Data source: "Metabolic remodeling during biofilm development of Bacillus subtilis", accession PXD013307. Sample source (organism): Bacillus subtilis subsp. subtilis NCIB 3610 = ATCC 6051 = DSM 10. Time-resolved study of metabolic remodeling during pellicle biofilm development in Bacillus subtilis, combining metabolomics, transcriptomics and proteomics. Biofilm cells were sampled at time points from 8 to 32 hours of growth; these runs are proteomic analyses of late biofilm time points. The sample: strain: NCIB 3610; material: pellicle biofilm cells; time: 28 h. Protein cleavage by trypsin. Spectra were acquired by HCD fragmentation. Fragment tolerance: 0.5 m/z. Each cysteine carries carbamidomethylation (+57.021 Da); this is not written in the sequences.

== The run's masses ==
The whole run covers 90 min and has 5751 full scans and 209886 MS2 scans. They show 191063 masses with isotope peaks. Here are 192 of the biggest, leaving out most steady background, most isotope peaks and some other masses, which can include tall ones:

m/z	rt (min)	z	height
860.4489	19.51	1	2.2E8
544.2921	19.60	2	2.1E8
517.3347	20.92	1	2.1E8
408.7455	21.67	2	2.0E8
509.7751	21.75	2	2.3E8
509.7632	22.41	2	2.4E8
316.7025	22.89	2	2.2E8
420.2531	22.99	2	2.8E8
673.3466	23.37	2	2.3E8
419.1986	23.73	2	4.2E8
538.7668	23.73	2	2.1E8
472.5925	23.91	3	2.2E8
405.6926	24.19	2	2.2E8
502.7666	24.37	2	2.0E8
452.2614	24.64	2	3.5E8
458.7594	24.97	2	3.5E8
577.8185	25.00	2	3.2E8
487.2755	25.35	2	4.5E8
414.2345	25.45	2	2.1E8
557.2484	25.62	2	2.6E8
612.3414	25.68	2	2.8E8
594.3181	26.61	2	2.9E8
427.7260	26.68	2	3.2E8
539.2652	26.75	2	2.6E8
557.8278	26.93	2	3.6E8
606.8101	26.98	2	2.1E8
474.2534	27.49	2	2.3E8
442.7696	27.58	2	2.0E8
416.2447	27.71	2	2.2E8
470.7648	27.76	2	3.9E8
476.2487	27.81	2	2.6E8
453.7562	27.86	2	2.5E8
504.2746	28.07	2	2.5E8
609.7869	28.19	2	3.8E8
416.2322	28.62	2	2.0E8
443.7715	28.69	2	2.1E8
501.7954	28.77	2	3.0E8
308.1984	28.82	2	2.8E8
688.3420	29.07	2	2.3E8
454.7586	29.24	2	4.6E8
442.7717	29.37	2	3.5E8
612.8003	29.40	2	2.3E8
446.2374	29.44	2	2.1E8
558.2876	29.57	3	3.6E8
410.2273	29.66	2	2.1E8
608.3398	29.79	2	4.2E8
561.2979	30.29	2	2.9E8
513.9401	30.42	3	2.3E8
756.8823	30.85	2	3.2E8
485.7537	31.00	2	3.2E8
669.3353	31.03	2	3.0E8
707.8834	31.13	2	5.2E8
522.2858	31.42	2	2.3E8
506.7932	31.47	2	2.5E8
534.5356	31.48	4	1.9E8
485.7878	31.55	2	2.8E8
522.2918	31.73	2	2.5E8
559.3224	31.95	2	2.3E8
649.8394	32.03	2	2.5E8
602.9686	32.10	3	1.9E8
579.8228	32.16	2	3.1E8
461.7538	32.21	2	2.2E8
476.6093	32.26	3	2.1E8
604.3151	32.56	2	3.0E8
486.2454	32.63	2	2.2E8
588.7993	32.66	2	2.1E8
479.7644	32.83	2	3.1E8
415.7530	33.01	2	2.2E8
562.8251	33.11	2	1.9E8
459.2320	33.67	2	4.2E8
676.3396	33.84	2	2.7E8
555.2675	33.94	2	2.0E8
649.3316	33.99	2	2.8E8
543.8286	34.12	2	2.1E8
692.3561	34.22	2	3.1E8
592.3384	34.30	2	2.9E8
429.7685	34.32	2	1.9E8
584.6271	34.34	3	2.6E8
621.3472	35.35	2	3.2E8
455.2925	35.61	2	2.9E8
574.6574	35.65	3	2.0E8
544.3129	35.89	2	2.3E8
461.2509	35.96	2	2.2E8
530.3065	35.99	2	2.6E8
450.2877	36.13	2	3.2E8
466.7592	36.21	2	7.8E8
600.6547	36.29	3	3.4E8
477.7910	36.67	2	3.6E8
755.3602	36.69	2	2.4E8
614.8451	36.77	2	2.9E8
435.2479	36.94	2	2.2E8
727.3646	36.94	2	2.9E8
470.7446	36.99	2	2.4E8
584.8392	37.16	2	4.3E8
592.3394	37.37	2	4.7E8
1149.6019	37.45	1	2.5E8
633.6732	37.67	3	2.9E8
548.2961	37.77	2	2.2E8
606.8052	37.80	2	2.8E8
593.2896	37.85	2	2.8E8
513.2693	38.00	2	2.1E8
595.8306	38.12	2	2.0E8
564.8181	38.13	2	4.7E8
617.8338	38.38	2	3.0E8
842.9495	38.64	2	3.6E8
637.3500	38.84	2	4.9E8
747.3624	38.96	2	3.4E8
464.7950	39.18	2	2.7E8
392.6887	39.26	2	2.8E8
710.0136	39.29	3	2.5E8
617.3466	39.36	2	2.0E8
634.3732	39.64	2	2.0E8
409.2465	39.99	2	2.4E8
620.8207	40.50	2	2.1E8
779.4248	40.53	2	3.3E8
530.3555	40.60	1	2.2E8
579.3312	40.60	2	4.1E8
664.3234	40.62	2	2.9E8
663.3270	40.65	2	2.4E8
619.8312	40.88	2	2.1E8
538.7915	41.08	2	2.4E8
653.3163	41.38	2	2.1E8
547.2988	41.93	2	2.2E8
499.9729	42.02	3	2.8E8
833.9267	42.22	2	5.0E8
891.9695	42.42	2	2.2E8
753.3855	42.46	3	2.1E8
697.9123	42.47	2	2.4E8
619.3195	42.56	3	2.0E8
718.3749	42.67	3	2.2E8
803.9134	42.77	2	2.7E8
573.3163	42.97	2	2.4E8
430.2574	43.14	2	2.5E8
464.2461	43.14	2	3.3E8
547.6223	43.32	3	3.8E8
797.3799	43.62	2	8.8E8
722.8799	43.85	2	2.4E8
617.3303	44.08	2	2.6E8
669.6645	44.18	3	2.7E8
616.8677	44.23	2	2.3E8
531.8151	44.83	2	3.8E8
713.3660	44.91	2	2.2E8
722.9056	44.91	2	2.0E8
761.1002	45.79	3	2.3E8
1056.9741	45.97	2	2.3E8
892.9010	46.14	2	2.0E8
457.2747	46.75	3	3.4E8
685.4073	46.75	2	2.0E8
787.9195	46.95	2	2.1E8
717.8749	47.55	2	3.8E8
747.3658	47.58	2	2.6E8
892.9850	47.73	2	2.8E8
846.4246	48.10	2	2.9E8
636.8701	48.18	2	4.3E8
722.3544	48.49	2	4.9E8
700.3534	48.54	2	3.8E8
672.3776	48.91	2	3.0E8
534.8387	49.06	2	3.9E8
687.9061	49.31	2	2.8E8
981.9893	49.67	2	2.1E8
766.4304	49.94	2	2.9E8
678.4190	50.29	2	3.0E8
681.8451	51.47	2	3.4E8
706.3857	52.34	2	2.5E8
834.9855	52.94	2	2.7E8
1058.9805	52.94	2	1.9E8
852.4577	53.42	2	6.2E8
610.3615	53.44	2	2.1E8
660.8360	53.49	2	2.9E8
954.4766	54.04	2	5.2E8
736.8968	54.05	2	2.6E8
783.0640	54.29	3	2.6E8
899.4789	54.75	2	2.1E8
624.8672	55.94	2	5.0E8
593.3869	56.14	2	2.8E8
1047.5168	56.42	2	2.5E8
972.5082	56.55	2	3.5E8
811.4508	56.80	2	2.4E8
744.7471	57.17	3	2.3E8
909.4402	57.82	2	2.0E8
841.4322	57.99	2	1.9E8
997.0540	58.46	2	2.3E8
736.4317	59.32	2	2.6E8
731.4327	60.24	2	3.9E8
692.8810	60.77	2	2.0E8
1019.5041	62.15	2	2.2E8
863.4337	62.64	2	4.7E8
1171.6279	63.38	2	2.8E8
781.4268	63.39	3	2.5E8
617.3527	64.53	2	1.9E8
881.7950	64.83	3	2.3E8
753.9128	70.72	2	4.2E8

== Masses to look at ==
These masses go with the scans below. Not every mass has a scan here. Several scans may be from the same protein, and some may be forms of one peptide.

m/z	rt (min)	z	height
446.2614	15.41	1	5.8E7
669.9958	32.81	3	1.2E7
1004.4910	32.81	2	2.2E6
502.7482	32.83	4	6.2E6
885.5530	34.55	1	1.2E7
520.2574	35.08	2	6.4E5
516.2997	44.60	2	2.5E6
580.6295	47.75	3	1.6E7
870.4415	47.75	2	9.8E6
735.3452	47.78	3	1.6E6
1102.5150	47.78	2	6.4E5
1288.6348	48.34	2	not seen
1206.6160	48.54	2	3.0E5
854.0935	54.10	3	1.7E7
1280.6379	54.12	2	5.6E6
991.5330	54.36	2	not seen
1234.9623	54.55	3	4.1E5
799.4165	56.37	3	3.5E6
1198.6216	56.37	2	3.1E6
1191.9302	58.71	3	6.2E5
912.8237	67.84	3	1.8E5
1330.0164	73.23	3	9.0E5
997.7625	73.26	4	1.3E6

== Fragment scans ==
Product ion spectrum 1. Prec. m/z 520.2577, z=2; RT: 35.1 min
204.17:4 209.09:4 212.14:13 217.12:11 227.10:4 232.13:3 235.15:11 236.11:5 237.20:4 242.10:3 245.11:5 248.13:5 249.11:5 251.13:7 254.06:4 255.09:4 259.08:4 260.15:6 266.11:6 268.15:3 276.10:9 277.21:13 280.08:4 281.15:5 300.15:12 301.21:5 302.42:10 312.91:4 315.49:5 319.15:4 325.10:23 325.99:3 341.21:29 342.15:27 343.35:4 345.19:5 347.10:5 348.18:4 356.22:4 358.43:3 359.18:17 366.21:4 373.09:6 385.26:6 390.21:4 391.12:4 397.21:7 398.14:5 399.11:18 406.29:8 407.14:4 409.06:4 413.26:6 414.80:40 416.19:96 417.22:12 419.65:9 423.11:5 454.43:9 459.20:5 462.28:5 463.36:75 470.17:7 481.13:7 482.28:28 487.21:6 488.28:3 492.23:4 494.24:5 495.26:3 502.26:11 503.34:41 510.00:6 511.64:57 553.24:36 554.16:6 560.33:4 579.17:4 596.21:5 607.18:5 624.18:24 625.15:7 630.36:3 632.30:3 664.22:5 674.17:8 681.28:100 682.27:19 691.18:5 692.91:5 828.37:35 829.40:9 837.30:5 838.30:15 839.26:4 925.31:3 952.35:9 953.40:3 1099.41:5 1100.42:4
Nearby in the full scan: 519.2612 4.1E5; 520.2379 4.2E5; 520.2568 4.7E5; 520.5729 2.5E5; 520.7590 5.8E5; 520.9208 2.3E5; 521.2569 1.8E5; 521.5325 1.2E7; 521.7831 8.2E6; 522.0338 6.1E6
ID: NPFGAHPSGR
Est. probability: 99%
Protein: UDP-glucose 4-epimerase (galE, P55180)
What each peak is: b2 (212.14) | y2 (232.13) | y5++ (277.21) | y3 (319.15) | b3-H2O or y7++ (341.21) | b3 (359.18) | b4-NH3 (399.11) | y8++ (414.80) | y4 or b4 (416.19) | y9-H2O++ (454.43) | a5 (459.20) | y9++ (463.36) | b5-NH3 (470.17) | b5 (487.21) | p-H2O++ (511.64) | y5 (553.24) | y5 13C (554.16) | b6 or y6 (624.18) | y7 (681.28) | y7 13C (682.27) | y8 (828.37) | y8 13C (829.40)

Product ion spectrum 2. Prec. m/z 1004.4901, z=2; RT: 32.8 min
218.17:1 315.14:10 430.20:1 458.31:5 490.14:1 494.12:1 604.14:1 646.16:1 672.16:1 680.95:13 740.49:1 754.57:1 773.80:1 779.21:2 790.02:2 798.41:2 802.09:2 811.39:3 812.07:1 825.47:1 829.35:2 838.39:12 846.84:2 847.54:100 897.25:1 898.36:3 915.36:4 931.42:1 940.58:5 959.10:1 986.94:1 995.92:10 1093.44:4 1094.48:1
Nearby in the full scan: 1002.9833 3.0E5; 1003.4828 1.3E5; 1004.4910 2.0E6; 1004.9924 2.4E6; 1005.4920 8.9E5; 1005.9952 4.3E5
ID: FADRRPGDIATCFADPAK
Est. probability: 99%
Protein: UDP-glucose 4-epimerase (galE, P55180)
What each peak is: y3 (315.14) | y4 (430.20) | b12++ (680.95) | y15++ or b15-H2O++ (838.39) | b15++ (847.54) | b8-NH3 (898.36) | b8 (915.36) | y10 (1093.44) | y10 13C (1094.48)

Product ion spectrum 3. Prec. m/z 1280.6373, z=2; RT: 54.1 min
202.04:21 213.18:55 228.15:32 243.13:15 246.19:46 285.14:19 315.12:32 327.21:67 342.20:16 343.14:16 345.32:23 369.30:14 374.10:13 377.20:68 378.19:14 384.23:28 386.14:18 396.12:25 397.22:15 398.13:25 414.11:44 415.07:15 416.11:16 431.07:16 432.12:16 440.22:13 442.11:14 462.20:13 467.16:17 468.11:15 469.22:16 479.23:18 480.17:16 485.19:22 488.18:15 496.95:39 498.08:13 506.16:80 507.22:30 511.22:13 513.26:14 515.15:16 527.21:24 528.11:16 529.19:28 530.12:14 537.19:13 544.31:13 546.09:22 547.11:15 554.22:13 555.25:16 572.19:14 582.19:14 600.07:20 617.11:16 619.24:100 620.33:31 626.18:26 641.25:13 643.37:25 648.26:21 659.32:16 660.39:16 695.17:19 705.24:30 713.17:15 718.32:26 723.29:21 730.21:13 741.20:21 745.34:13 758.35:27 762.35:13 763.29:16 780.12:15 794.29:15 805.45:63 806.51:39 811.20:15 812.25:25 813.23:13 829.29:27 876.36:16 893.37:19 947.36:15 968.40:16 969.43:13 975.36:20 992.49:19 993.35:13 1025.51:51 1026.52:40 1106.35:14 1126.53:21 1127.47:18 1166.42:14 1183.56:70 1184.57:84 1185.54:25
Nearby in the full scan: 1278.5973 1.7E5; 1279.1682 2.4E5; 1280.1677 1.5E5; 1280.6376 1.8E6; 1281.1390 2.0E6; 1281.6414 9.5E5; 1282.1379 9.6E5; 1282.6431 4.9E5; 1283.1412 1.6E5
ID: VLNSTGADAYNLGTGTGYSVLEMVK
Est. probability: 99%
Protein: UDP-glucose 4-epimerase (galE, P55180)
What each peak is: b2 (213.18) | y2-H2O (228.15) | y2 (246.19) | b3 (327.21) | y3 (377.20) | y3 13C (378.19) | b4-H2O (396.12) | b4 (414.11) | b4 13C (415.07) | y4-H2O (488.18) | y4 (506.16) | y4 13C (507.22) | b5 (515.15) | a6 (544.31) | b6-H2O (554.22) | b6-NH3 (555.25) | b6 (572.19) | y5 (619.24) | y5 13C (620.33) | b7 (643.37) | y6 (718.32) | b8 (758.35) | y7 (805.45) | y7 13C (806.51) | b9 (829.29) | y8 (968.40) | b10-NH3 (975.36) | b10 (992.49) | b10 13C (993.35) | y9 (1025.51) | y9 13C (1026.52) | b11 (1106.35) | y10 (1126.53) | y10 13C (1127.47) | y11 (1183.56)

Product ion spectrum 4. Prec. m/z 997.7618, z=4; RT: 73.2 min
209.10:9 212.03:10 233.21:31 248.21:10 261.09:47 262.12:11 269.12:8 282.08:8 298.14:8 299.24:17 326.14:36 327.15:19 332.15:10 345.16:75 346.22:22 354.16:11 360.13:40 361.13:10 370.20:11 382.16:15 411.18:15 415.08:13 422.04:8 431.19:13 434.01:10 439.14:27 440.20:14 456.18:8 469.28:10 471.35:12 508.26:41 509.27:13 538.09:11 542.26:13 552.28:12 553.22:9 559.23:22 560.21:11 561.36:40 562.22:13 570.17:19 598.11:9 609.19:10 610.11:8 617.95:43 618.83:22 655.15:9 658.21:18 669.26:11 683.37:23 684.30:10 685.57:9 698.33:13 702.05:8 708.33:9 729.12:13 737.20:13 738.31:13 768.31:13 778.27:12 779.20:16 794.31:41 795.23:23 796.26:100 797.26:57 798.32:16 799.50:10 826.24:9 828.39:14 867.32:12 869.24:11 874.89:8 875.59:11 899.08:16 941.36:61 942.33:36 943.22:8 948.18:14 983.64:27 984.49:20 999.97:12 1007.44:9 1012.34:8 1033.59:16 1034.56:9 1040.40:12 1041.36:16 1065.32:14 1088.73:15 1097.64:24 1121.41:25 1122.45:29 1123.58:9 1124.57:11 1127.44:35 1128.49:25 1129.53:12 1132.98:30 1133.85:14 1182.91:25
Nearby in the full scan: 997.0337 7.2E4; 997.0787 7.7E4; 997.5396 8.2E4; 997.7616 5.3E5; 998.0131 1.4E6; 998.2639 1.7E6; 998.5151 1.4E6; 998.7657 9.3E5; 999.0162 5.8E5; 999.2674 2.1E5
ID: IGEDPNGIPNNLMPYVAQVAVGKLEQLSVFGNDYPTK
Est. probability: 90%
Protein: UDP-glucose 4-epimerase (galE, P55180)
What each peak is: y2 (248.21) | b3-H2O (282.08) | y3 (345.16) | b4 (415.08) | y4 (508.26) | y4 13C (509.27) | b11++ (561.36) | b6-NH3 (609.19) | b12++ (617.95) | y6 (737.20) | b8-H2O (778.27) | y7 (794.31) | y7 13C (795.23) | b8 (796.26) | b8 13C (797.26) | y8 (941.36) | y8 13C (942.33) | y18++ (983.64) | b10 (1007.44) | y9 (1040.40) | b11 (1121.41) | y10 (1127.44) | y10 13C (1128.49) | y21++ (1132.98)

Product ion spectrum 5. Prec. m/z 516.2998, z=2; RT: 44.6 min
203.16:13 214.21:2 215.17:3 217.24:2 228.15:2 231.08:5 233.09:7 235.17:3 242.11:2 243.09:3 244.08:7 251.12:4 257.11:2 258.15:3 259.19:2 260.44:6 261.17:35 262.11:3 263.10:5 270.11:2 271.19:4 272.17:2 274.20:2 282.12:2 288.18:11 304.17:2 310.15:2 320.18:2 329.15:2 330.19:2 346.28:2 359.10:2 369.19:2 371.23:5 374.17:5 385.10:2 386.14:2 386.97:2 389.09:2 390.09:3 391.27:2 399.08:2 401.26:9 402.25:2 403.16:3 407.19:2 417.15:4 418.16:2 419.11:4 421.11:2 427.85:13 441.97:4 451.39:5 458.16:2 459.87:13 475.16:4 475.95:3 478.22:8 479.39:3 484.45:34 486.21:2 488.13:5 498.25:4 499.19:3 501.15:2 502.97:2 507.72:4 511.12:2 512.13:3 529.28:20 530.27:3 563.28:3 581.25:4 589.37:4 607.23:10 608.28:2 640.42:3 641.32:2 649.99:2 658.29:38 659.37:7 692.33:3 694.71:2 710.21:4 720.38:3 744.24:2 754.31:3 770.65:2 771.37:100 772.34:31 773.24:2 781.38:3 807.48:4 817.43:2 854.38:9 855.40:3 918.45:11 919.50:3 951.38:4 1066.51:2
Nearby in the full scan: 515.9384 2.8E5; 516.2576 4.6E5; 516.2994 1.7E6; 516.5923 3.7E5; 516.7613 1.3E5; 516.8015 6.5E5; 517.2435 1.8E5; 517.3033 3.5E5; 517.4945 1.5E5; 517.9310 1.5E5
ID: LM(+15.99)LEQILR
Est. probability: 99%
Protein: UDP-glucose 4-epimerase (galE, P55180)
What each peak is: a2 (233.09) | b2-H2O (243.09) | b2 (261.17) | y2-H2O (270.11) | y2-NH3 (271.19) | y2 (288.18) | b3 (374.17) | y3 (401.26) | y3 13C (402.25) | y7++ (459.87) | a4 (475.16) | y4 (529.28) | y4 13C (530.27) | y5-H2O (640.42) | y5 (658.29) | y5 13C (659.37) | y6 (771.37) | y6 13C (772.34) | y7 (918.45) | y7 13C (919.50)

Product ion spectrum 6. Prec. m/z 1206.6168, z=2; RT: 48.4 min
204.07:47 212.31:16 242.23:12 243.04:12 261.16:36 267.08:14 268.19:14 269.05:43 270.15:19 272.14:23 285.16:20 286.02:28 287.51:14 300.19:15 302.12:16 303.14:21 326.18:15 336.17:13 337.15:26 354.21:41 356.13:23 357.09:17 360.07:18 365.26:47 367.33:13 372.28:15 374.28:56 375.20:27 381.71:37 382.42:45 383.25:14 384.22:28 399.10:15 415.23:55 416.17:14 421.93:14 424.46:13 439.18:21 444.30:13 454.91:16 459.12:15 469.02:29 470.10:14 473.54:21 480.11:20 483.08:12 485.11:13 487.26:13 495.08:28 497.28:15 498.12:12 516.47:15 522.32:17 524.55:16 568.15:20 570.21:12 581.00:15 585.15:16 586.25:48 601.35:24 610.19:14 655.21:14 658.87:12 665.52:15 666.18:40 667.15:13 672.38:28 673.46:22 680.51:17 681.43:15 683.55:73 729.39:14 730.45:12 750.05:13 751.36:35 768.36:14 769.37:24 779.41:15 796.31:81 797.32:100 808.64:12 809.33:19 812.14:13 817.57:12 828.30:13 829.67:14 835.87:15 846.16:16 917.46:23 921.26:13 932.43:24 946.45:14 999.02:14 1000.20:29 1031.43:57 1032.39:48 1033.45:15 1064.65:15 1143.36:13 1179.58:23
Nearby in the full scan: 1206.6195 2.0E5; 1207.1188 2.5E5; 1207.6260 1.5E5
ID: IGEDPNGIPNNLM(+15.99)PYVAQVAVGK
Est. probability: 99%
Protein: UDP-glucose 4-epimerase (galE, P55180)
What each peak is: y2 (204.07) | a3 (272.14) | y3-H2O (285.16) | b3 (300.19) | y3 (303.14) | y4-H2O (356.13) | y4 (374.28) | b4 (415.23) | b4 13C (416.17) | y6 (601.35) | b7-NH3 (666.18) | b7-NH3 13C (667.15) | y7 (672.38) | a8 (768.36) | b8-NH3 (779.41) | b8 (796.31) | y10 (1031.43)

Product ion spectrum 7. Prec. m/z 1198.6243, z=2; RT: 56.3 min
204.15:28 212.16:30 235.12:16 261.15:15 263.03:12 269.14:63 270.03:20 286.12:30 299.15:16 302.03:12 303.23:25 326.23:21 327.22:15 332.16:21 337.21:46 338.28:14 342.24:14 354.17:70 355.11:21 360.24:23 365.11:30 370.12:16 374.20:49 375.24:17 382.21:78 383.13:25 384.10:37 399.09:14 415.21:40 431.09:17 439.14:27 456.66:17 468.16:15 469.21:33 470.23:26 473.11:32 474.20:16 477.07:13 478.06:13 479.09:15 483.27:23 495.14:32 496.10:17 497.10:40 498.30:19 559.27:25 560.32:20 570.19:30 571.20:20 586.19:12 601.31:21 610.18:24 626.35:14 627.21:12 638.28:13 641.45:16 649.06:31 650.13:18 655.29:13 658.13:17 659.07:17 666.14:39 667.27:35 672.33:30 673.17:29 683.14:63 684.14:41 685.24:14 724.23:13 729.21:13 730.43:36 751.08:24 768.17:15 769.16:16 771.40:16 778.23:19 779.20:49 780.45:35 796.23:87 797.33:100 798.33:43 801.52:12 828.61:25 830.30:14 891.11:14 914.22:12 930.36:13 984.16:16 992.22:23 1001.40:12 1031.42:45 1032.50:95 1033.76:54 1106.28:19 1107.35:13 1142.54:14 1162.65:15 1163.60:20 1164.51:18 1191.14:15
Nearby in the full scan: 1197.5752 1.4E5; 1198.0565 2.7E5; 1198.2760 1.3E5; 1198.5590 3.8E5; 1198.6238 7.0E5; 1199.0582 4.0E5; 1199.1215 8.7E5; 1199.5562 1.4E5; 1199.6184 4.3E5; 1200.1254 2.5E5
Relative to scan 6, this peptide measures about 15.99 Da lighter. Recurring here: that scan's b8, y4, y6, y7 and y10.
ID: IGEDPNGIPNNLMPYVAQVAVGK
Est. probability: 99%
Protein: UDP-glucose 4-epimerase (galE, P55180)
What each peak is: y4 (374.20) | y4 13C (375.24) | y5 (473.11) | y6 (601.31) | y12++ (638.28) | b7-NH3 (666.14) | y7 (672.33) | b7 (683.14) | a8 (768.17) | y8 (771.40) | b8-H2O (778.23) | b8-NH3 (779.20) | b8 (796.23) | y10 (1031.42)

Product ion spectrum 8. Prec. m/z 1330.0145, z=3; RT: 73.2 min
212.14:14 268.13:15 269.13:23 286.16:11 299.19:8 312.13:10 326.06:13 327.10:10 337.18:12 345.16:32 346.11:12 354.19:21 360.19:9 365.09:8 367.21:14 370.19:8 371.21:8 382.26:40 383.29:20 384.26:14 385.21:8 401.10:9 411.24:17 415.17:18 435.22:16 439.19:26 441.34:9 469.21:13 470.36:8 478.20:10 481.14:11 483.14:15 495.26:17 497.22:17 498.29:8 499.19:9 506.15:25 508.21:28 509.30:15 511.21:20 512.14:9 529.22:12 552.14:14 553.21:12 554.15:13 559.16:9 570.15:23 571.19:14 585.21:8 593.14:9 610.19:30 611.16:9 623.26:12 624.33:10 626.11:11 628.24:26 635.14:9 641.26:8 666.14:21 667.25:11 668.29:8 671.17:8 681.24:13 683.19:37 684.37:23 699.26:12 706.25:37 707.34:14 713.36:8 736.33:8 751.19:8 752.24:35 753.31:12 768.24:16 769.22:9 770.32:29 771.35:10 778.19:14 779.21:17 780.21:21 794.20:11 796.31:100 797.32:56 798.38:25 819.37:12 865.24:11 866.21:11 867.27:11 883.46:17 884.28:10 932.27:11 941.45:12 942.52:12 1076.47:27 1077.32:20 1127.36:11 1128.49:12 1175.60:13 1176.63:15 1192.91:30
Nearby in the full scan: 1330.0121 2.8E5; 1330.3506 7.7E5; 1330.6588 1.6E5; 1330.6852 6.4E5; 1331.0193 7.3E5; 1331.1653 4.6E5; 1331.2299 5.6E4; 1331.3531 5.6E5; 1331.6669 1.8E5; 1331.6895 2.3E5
Same neutral mass as scan 4, in a different charge state and at about the same time. Recurring here: that scan's b4, b8, y3, y4, y7, y8 and y10.
ID: IGEDPNGIPNNLMPYVAQVAVGKLEQLSVFGNDYPTK
Est. probability: 90%
Protein: UDP-glucose 4-epimerase (galE, P55180)
What each peak is: y3 (345.16) | b4 (415.17) | y4 (508.21) | y5 (623.26) | b6 (626.11) | b7 (683.19) | y7 (794.20) | b8 (796.31) | b8 13C (797.32) | y8 (941.45) | y10 (1127.36)

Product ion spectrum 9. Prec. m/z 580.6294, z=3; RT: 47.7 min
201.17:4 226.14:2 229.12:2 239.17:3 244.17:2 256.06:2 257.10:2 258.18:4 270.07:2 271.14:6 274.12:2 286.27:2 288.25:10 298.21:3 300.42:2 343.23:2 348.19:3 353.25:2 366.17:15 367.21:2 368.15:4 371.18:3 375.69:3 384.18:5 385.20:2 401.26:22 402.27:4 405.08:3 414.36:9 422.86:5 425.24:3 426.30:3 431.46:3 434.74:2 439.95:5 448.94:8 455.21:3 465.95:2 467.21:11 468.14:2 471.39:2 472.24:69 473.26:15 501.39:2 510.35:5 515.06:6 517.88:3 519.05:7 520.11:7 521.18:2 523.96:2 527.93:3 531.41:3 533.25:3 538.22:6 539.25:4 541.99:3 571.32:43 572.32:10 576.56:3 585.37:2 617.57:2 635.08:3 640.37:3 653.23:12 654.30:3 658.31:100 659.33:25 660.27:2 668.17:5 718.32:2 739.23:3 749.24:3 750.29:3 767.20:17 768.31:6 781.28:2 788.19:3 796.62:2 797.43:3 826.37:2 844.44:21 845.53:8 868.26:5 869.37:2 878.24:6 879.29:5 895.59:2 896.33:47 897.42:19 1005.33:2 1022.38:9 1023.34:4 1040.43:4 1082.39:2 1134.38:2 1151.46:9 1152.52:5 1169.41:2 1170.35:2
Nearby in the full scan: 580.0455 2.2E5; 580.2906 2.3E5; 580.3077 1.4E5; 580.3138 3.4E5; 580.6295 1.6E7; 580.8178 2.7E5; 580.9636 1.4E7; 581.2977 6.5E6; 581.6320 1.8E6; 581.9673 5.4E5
ID: DLHTADNEWSVALLR
Est. probability: 99%
Protein: UDP-glucose 4-epimerase (galE, P55180)
What each peak is: b2 (229.12) | y2-NH3 (271.14) | y2 (288.25) | b3-H2O (348.19) | b3 (366.17) | b3 13C (367.21) | y3 (401.26) | y3 13C (402.27) | y7++ (422.86) | y4-NH3 (455.21) | b4 (467.21) | b4 13C (468.14) | y4 (472.24) | y4 13C (473.26) | b5 (538.22) | y5 (571.32) | y5 13C (572.32) | b10++ (585.37) | y6-H2O (640.37) | b6 (653.23) | b6 13C (654.30) | y6 (658.31) | y6 13C (659.33) | b7-H2O (749.24) | b7 (767.20) | b7 13C (768.31) | y7 (844.44) | y7 13C (845.53) | b8 (896.33) | b8 13C (897.42) | b9 (1082.39) | b10-H2O (1151.46) | b10-H2O 13C (1152.52) | b10 (1169.41) | b10 13C (1170.35)

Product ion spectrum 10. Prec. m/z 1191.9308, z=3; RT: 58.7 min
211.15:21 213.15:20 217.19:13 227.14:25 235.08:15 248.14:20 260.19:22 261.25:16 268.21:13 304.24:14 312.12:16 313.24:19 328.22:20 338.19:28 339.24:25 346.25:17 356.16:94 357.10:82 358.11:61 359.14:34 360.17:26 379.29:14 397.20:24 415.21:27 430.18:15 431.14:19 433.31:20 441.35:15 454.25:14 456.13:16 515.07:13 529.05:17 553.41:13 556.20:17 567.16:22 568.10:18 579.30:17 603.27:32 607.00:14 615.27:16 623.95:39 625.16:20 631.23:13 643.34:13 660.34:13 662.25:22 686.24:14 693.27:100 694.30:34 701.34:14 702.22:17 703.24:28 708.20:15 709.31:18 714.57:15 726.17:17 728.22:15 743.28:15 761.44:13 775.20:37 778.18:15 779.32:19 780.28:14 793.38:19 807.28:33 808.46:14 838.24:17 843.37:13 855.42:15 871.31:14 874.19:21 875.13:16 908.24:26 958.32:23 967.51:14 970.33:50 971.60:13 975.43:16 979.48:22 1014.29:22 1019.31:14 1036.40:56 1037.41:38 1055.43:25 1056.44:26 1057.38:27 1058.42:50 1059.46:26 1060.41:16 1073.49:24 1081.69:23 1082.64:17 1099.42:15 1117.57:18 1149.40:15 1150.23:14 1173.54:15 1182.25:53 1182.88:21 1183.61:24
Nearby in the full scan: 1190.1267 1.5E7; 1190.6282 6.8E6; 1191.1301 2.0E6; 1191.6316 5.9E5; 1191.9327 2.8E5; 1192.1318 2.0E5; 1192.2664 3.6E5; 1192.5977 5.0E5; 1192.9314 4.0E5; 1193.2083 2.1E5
ID: IVFSSSATVYGVPETSPITEDFPLGATNPYGQTK
Est. probability: 90%
Protein: UDP-glucose 4-epimerase (galE, P55180)
What each peak is: b2 (213.15) | y2 (248.14) | b6-H2O (603.27) | y12++ (623.95) | y6 (693.27) | y6 13C (694.30) | b8 (793.38) | y7 (807.28) | y7 13C (808.46) | y9 (979.48) | y10 (1036.40) | y10 13C (1037.41) | b10 (1055.43) | y11 (1149.40) | y11 13C (1150.23) | y22++ (1182.25)

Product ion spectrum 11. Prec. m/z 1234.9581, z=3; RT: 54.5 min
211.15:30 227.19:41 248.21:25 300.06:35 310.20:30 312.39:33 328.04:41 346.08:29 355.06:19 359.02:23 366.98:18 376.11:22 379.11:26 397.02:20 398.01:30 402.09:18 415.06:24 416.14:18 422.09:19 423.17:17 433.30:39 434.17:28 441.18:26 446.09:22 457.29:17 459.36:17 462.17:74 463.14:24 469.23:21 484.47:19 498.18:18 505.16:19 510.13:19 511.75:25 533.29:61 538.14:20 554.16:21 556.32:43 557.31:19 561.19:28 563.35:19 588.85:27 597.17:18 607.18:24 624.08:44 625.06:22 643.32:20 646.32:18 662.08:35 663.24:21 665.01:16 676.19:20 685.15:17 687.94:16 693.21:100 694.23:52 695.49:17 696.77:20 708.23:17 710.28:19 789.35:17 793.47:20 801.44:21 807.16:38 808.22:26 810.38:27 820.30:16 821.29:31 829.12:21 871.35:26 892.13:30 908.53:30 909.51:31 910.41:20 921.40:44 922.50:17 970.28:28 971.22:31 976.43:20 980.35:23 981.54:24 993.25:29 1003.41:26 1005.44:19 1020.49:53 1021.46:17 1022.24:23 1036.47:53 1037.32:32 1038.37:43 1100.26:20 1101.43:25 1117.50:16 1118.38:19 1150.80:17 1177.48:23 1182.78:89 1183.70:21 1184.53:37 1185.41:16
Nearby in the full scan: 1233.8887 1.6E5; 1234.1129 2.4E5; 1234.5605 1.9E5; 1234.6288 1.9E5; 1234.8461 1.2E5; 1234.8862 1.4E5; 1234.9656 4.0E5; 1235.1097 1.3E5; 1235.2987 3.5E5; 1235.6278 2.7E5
ID: KIVFSSSATVYGVPETSPITEDFPLGATN(+0.98)PYGQTK
Est. probability: 35%
Not ruled out: KIVFSSSATVYGVPETSPITEDFPLGATNPYGQTK as its M+1 isotope [25%]; KIVFSSSATVYGVPETSPITEDFPLGATNPYGQ(+0.98)TK [10%]
Protein: UDP-glucose 4-epimerase (galE, P55180), if the peptide is right
What each peak is under the best match: y2 (248.21) | y3 (376.11) | y4 (433.30) | y6 (693.21) | y6 13C (694.23) | b8 (820.30) | y8 (909.51) | y8 13C (910.41) | b9 (921.40) | b9 13C (922.50) | y9 (980.35) | b10-NH3 (1003.41) | b10 (1020.49) | b10 13C (1021.46) | y22++ (1182.78)

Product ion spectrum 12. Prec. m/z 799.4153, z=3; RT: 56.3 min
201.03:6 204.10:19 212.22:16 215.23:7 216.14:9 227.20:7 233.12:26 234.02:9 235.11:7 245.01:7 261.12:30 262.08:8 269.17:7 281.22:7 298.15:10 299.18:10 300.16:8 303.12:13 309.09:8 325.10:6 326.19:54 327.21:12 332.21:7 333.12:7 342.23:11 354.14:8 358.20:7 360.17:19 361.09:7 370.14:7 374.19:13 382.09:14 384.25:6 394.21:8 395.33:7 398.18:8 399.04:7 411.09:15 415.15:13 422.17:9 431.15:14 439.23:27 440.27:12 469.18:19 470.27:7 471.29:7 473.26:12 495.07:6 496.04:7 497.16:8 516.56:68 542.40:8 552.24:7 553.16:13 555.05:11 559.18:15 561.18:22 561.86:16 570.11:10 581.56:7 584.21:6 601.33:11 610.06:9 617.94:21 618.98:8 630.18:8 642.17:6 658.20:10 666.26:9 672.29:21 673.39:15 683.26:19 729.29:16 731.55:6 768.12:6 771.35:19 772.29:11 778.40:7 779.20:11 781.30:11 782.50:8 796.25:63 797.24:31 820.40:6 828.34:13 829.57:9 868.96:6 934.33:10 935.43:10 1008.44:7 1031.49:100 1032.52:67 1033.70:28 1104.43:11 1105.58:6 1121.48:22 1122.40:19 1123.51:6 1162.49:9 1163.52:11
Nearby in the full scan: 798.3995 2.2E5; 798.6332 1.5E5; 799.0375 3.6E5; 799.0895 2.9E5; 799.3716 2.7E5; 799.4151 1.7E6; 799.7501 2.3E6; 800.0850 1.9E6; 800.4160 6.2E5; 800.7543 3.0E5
Same neutral mass as scan 7, at another charge and at about the same time. Shared peaks include scan 7's b7, b8, y4, y5, y6, y7, y8 and y10.
ID: IGEDPNGIPNNLMPYVAQVAVGK
Est. probability: 99%
Protein: UDP-glucose 4-epimerase (galE, P55180)
What each peak is: y2 (204.10) | y3 (303.12) | y4 (374.19) | b4 (415.15) | y5 (473.26) | y10++ (516.56) | b11-H2O++ (552.24) | b11++ (561.18) | y6-NH3 (584.21) | y6 (601.33) | b12++ (617.94) | y7 (672.29) | b7 (683.26) | y8 (771.35) | y8 13C (772.29) | b8 (796.25) | b8 13C (797.24) | y10 (1031.49) | y10 13C (1032.52) | y21-H2O++ or b11-NH3 (1104.43) | b11 (1121.48) | b11 13C (1122.40) | y11 (1162.49)

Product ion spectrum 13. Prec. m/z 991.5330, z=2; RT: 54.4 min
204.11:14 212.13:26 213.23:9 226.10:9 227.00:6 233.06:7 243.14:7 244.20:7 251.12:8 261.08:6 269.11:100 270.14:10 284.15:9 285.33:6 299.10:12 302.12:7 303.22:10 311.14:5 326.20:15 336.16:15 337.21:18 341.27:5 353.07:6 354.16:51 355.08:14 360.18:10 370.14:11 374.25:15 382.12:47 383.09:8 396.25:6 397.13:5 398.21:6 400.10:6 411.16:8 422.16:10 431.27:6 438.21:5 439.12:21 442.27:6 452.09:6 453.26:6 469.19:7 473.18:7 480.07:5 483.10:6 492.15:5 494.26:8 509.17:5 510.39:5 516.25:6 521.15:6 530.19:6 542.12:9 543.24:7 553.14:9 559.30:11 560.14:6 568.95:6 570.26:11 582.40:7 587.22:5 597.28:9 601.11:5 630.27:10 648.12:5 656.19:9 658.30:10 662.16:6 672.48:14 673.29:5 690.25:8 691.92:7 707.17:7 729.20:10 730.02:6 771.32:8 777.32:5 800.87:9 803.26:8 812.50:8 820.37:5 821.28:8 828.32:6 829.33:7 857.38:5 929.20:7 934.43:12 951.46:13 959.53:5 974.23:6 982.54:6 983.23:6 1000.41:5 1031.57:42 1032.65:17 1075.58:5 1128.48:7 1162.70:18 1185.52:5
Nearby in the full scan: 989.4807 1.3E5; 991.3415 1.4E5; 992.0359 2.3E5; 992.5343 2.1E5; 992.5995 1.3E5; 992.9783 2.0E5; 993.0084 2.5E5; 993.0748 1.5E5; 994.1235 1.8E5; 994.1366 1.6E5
Compared with scan 12, the neutral mass is about 414.17 Da lighter. The peaks in common include scan 12's y2, y3, y4, y7, y8, y10 and y11. Moved by the same mass: scan 12's b7 to 269.11 (b3 here), b8 to 382.12 (b4 here).
ID: PNGIPNNLMPYVAQVAVGK
Est. probability: 99%
Protein: UDP-glucose 4-epimerase (galE, P55180)
What each peak is: y2 (204.11) | b2 (212.13) | b3-H2O (251.12) | b3 (269.11) | y3 (303.22) | a4 (354.16) | y4 (374.25) | b4 (382.12) | b4 13C (383.09) | y7 (672.48) | y7 13C (673.29) | b7-NH3 (690.25) | y8 (771.32) | y15++ (800.87) | b8 (820.37) | y9 or b9-NH3 (934.43) | b9 (951.46) | y10 (1031.57) | y10 13C (1032.65) | y11 (1162.70)

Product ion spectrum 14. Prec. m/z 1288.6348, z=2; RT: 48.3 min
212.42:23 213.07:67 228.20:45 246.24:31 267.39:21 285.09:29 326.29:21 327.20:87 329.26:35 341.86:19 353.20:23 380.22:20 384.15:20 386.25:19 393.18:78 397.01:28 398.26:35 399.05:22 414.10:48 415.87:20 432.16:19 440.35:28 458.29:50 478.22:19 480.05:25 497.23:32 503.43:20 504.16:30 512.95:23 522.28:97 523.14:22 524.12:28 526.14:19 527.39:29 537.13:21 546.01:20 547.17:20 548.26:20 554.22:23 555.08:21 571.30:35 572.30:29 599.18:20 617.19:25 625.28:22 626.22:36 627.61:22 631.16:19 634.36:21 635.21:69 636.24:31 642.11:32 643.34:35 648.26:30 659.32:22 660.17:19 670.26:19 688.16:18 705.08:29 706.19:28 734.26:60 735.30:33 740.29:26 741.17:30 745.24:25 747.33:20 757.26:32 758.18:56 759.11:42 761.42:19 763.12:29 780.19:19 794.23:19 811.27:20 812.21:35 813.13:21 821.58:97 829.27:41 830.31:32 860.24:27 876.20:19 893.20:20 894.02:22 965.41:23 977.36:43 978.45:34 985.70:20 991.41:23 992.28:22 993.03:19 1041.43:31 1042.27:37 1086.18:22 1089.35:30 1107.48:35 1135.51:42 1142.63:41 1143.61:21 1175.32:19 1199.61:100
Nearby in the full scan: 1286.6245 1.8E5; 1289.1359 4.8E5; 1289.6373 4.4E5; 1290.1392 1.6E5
Compared with scan 3, this peptide measures about 15.99 Da heavier. Recurring here: scan 3's b2, b3, b4, b7, b8, b9 and y2. Moved by the same mass: that scan's y3 to 393.18, y4 to 522.28, y5 to 635.21, y6 to 734.26, y7 to 821.58.
ID: VLNSTGADAYNLGTGTGYSVLEM(+15.99)VK
Est. probability: 99%
Protein: UDP-glucose 4-epimerase (galE, P55180)
What each peak is: b2 (213.07) | y2-H2O (228.20) | y2 (246.24) | b3 (327.20) | a4 (386.25) | y3 (393.18) | b4 (414.10) | b5-H2O (497.23) | y4 (522.28) | y4 13C (523.14) | b6-H2O (554.22) | b7-H2O (625.28) | b7-NH3 (626.22) | y5 (635.21) | y5 13C (636.24) | b7 (643.34) | y6 (734.26) | y6 13C (735.30) | b8-H2O (740.29) | b8-NH3 (741.17) | b8 (758.18) | b9-H2O (811.27) | y7 (821.58) | b9 (829.27) | y9 (1041.43) | b11-NH3 (1089.35) | y10 (1142.63) | y10 13C (1143.61) | y11 (1199.61)

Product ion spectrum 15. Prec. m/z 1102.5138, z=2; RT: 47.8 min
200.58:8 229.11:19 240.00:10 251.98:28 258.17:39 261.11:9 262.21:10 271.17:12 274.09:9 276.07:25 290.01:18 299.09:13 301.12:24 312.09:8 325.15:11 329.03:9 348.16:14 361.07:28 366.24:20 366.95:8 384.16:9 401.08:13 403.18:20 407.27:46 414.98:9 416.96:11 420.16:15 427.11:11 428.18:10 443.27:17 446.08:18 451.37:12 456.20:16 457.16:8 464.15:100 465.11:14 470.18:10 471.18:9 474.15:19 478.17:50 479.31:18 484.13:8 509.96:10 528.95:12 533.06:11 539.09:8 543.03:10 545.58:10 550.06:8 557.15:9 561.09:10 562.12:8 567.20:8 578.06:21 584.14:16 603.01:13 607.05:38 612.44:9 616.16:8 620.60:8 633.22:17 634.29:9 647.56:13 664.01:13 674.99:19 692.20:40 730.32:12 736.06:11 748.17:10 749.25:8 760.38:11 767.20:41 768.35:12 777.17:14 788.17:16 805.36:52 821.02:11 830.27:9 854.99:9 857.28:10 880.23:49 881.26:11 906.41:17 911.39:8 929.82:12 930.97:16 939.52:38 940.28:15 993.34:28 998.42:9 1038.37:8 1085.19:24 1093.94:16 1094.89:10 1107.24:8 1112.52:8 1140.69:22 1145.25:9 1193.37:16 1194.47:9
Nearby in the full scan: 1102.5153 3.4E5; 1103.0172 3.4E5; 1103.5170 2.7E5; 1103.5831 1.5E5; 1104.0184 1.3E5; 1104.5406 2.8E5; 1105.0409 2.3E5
ID: YYHNNLTGTFILCEAMEK
Est. probability: 99%
Protein: UDP-glucose 4-epimerase (galE, P55180)
What each peak is: y2 (276.07) | a2 (299.09) | y3 (407.27) | b3-H2O (446.08) | b3 (464.15) | b3 13C (465.11) | y4 (478.17) | y4 13C (479.31) | a4 (550.06) | b4-NH3 (561.09) | b4 (578.06) | y5 (607.05) | b5 (692.20) | y6 (767.20) | y6 13C (768.35) | b6-NH3 (788.17) | b6 (805.36) | y7 (880.23) | y7 13C (881.26) | b7 (906.41) | y16++ (939.52) | y8 (993.34) | b10-H2O (1193.37)

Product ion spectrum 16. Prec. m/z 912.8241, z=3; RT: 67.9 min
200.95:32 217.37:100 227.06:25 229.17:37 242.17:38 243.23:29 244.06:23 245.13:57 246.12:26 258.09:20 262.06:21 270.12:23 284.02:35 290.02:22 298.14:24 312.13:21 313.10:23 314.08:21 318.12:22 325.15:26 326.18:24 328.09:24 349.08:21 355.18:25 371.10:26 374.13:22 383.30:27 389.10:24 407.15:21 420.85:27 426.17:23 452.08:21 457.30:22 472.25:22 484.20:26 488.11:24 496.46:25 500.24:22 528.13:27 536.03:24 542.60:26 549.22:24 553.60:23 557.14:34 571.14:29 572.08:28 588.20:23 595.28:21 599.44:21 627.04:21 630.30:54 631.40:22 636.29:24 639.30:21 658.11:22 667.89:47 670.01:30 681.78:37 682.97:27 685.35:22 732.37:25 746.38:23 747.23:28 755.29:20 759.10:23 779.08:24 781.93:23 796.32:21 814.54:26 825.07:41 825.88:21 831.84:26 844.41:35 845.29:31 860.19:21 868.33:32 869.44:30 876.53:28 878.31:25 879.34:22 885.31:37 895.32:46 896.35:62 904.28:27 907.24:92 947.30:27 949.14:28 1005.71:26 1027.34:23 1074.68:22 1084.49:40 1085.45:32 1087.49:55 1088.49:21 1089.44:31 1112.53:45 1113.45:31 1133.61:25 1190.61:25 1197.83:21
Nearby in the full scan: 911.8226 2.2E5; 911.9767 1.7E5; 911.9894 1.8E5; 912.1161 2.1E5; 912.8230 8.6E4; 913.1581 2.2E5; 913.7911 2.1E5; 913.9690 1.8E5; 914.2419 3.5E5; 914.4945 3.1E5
Against scan 9, the neutral mass is about 996.58 Da heavier. Shared peaks include scan 9's y4, y5 and y7.
ID: LMLEQILRDLHTADNEWSVALLR
Est. probability: 99%
Protein: UDP-glucose 4-epimerase (galE, P55180)
What each peak is: b2-H2O (227.06) | b2 (245.13) | y2-H2O (270.12) | y4 (472.25) | y5 (571.14) | b11++ (681.78) | b12++ (732.37) | y7 (844.41) | y9 (1087.49) | y9 13C (1088.49) | b9 (1112.53) | b9 13C (1113.45)

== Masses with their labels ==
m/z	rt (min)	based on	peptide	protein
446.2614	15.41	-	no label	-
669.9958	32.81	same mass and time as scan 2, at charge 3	FADRRPGDIATCFADPAK	galE
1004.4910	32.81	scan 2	FADRRPGDIATCFADPAK	galE
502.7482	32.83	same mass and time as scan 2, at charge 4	FADRRPGDIATCFADPAK	galE
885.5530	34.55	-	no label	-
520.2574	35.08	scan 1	NPFGAHPSGR	galE
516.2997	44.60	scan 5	LM(+15.99)LEQILR	galE
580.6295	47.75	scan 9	DLHTADNEWSVALLR	galE
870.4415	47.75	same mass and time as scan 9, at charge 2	DLHTADNEWSVALLR	galE
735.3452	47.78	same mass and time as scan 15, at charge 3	YYHNNLTGTFILCEAMEK	galE
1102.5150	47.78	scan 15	YYHNNLTGTFILCEAMEK	galE
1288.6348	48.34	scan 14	VLNSTGADAYNLGTGTGYSVLEM(+15.99)VK	galE
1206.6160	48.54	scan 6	IGEDPNGIPNNLM(+15.99)PYVAQVAVGK	galE
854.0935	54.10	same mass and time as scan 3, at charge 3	VLNSTGADAYNLGTGTGYSVLEMVK	galE
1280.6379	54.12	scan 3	VLNSTGADAYNLGTGTGYSVLEMVK	galE
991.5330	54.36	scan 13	PNGIPNNLMPYVAQVAVGK	galE
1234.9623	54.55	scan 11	KIVFSSSATVYGVPETSPITEDFPLGATN(+0.98)PYGQTK (only a guess)	galE, if the peptide is right
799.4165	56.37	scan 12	IGEDPNGIPNNLMPYVAQVAVGK	galE
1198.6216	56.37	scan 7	IGEDPNGIPNNLMPYVAQVAVGK	galE
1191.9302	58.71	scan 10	IVFSSSATVYGVPETSPITEDFPLGATNPYGQTK	galE
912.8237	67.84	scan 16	LMLEQILRDLHTADNEWSVALLR	galE
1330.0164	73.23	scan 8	IGEDPNGIPNNLMPYVAQVAVGKLEQLSVFGNDYPTK	galE
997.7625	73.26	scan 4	IGEDPNGIPNNLMPYVAQVAVGKLEQLSVFGNDYPTK	galE

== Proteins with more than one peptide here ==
- Scans 1, 2, 3, 4, 5, 6, 7, 8, 9, 10, 12, 13, 14, 15 and 16: 11 peptides of UDP-glucose 4-epimerase (galE, P55180). These scans cover residues 96-113, 119-175, 178-224, 249-273 and 287-304 of its 339 residues. Scan 11 may belong here too.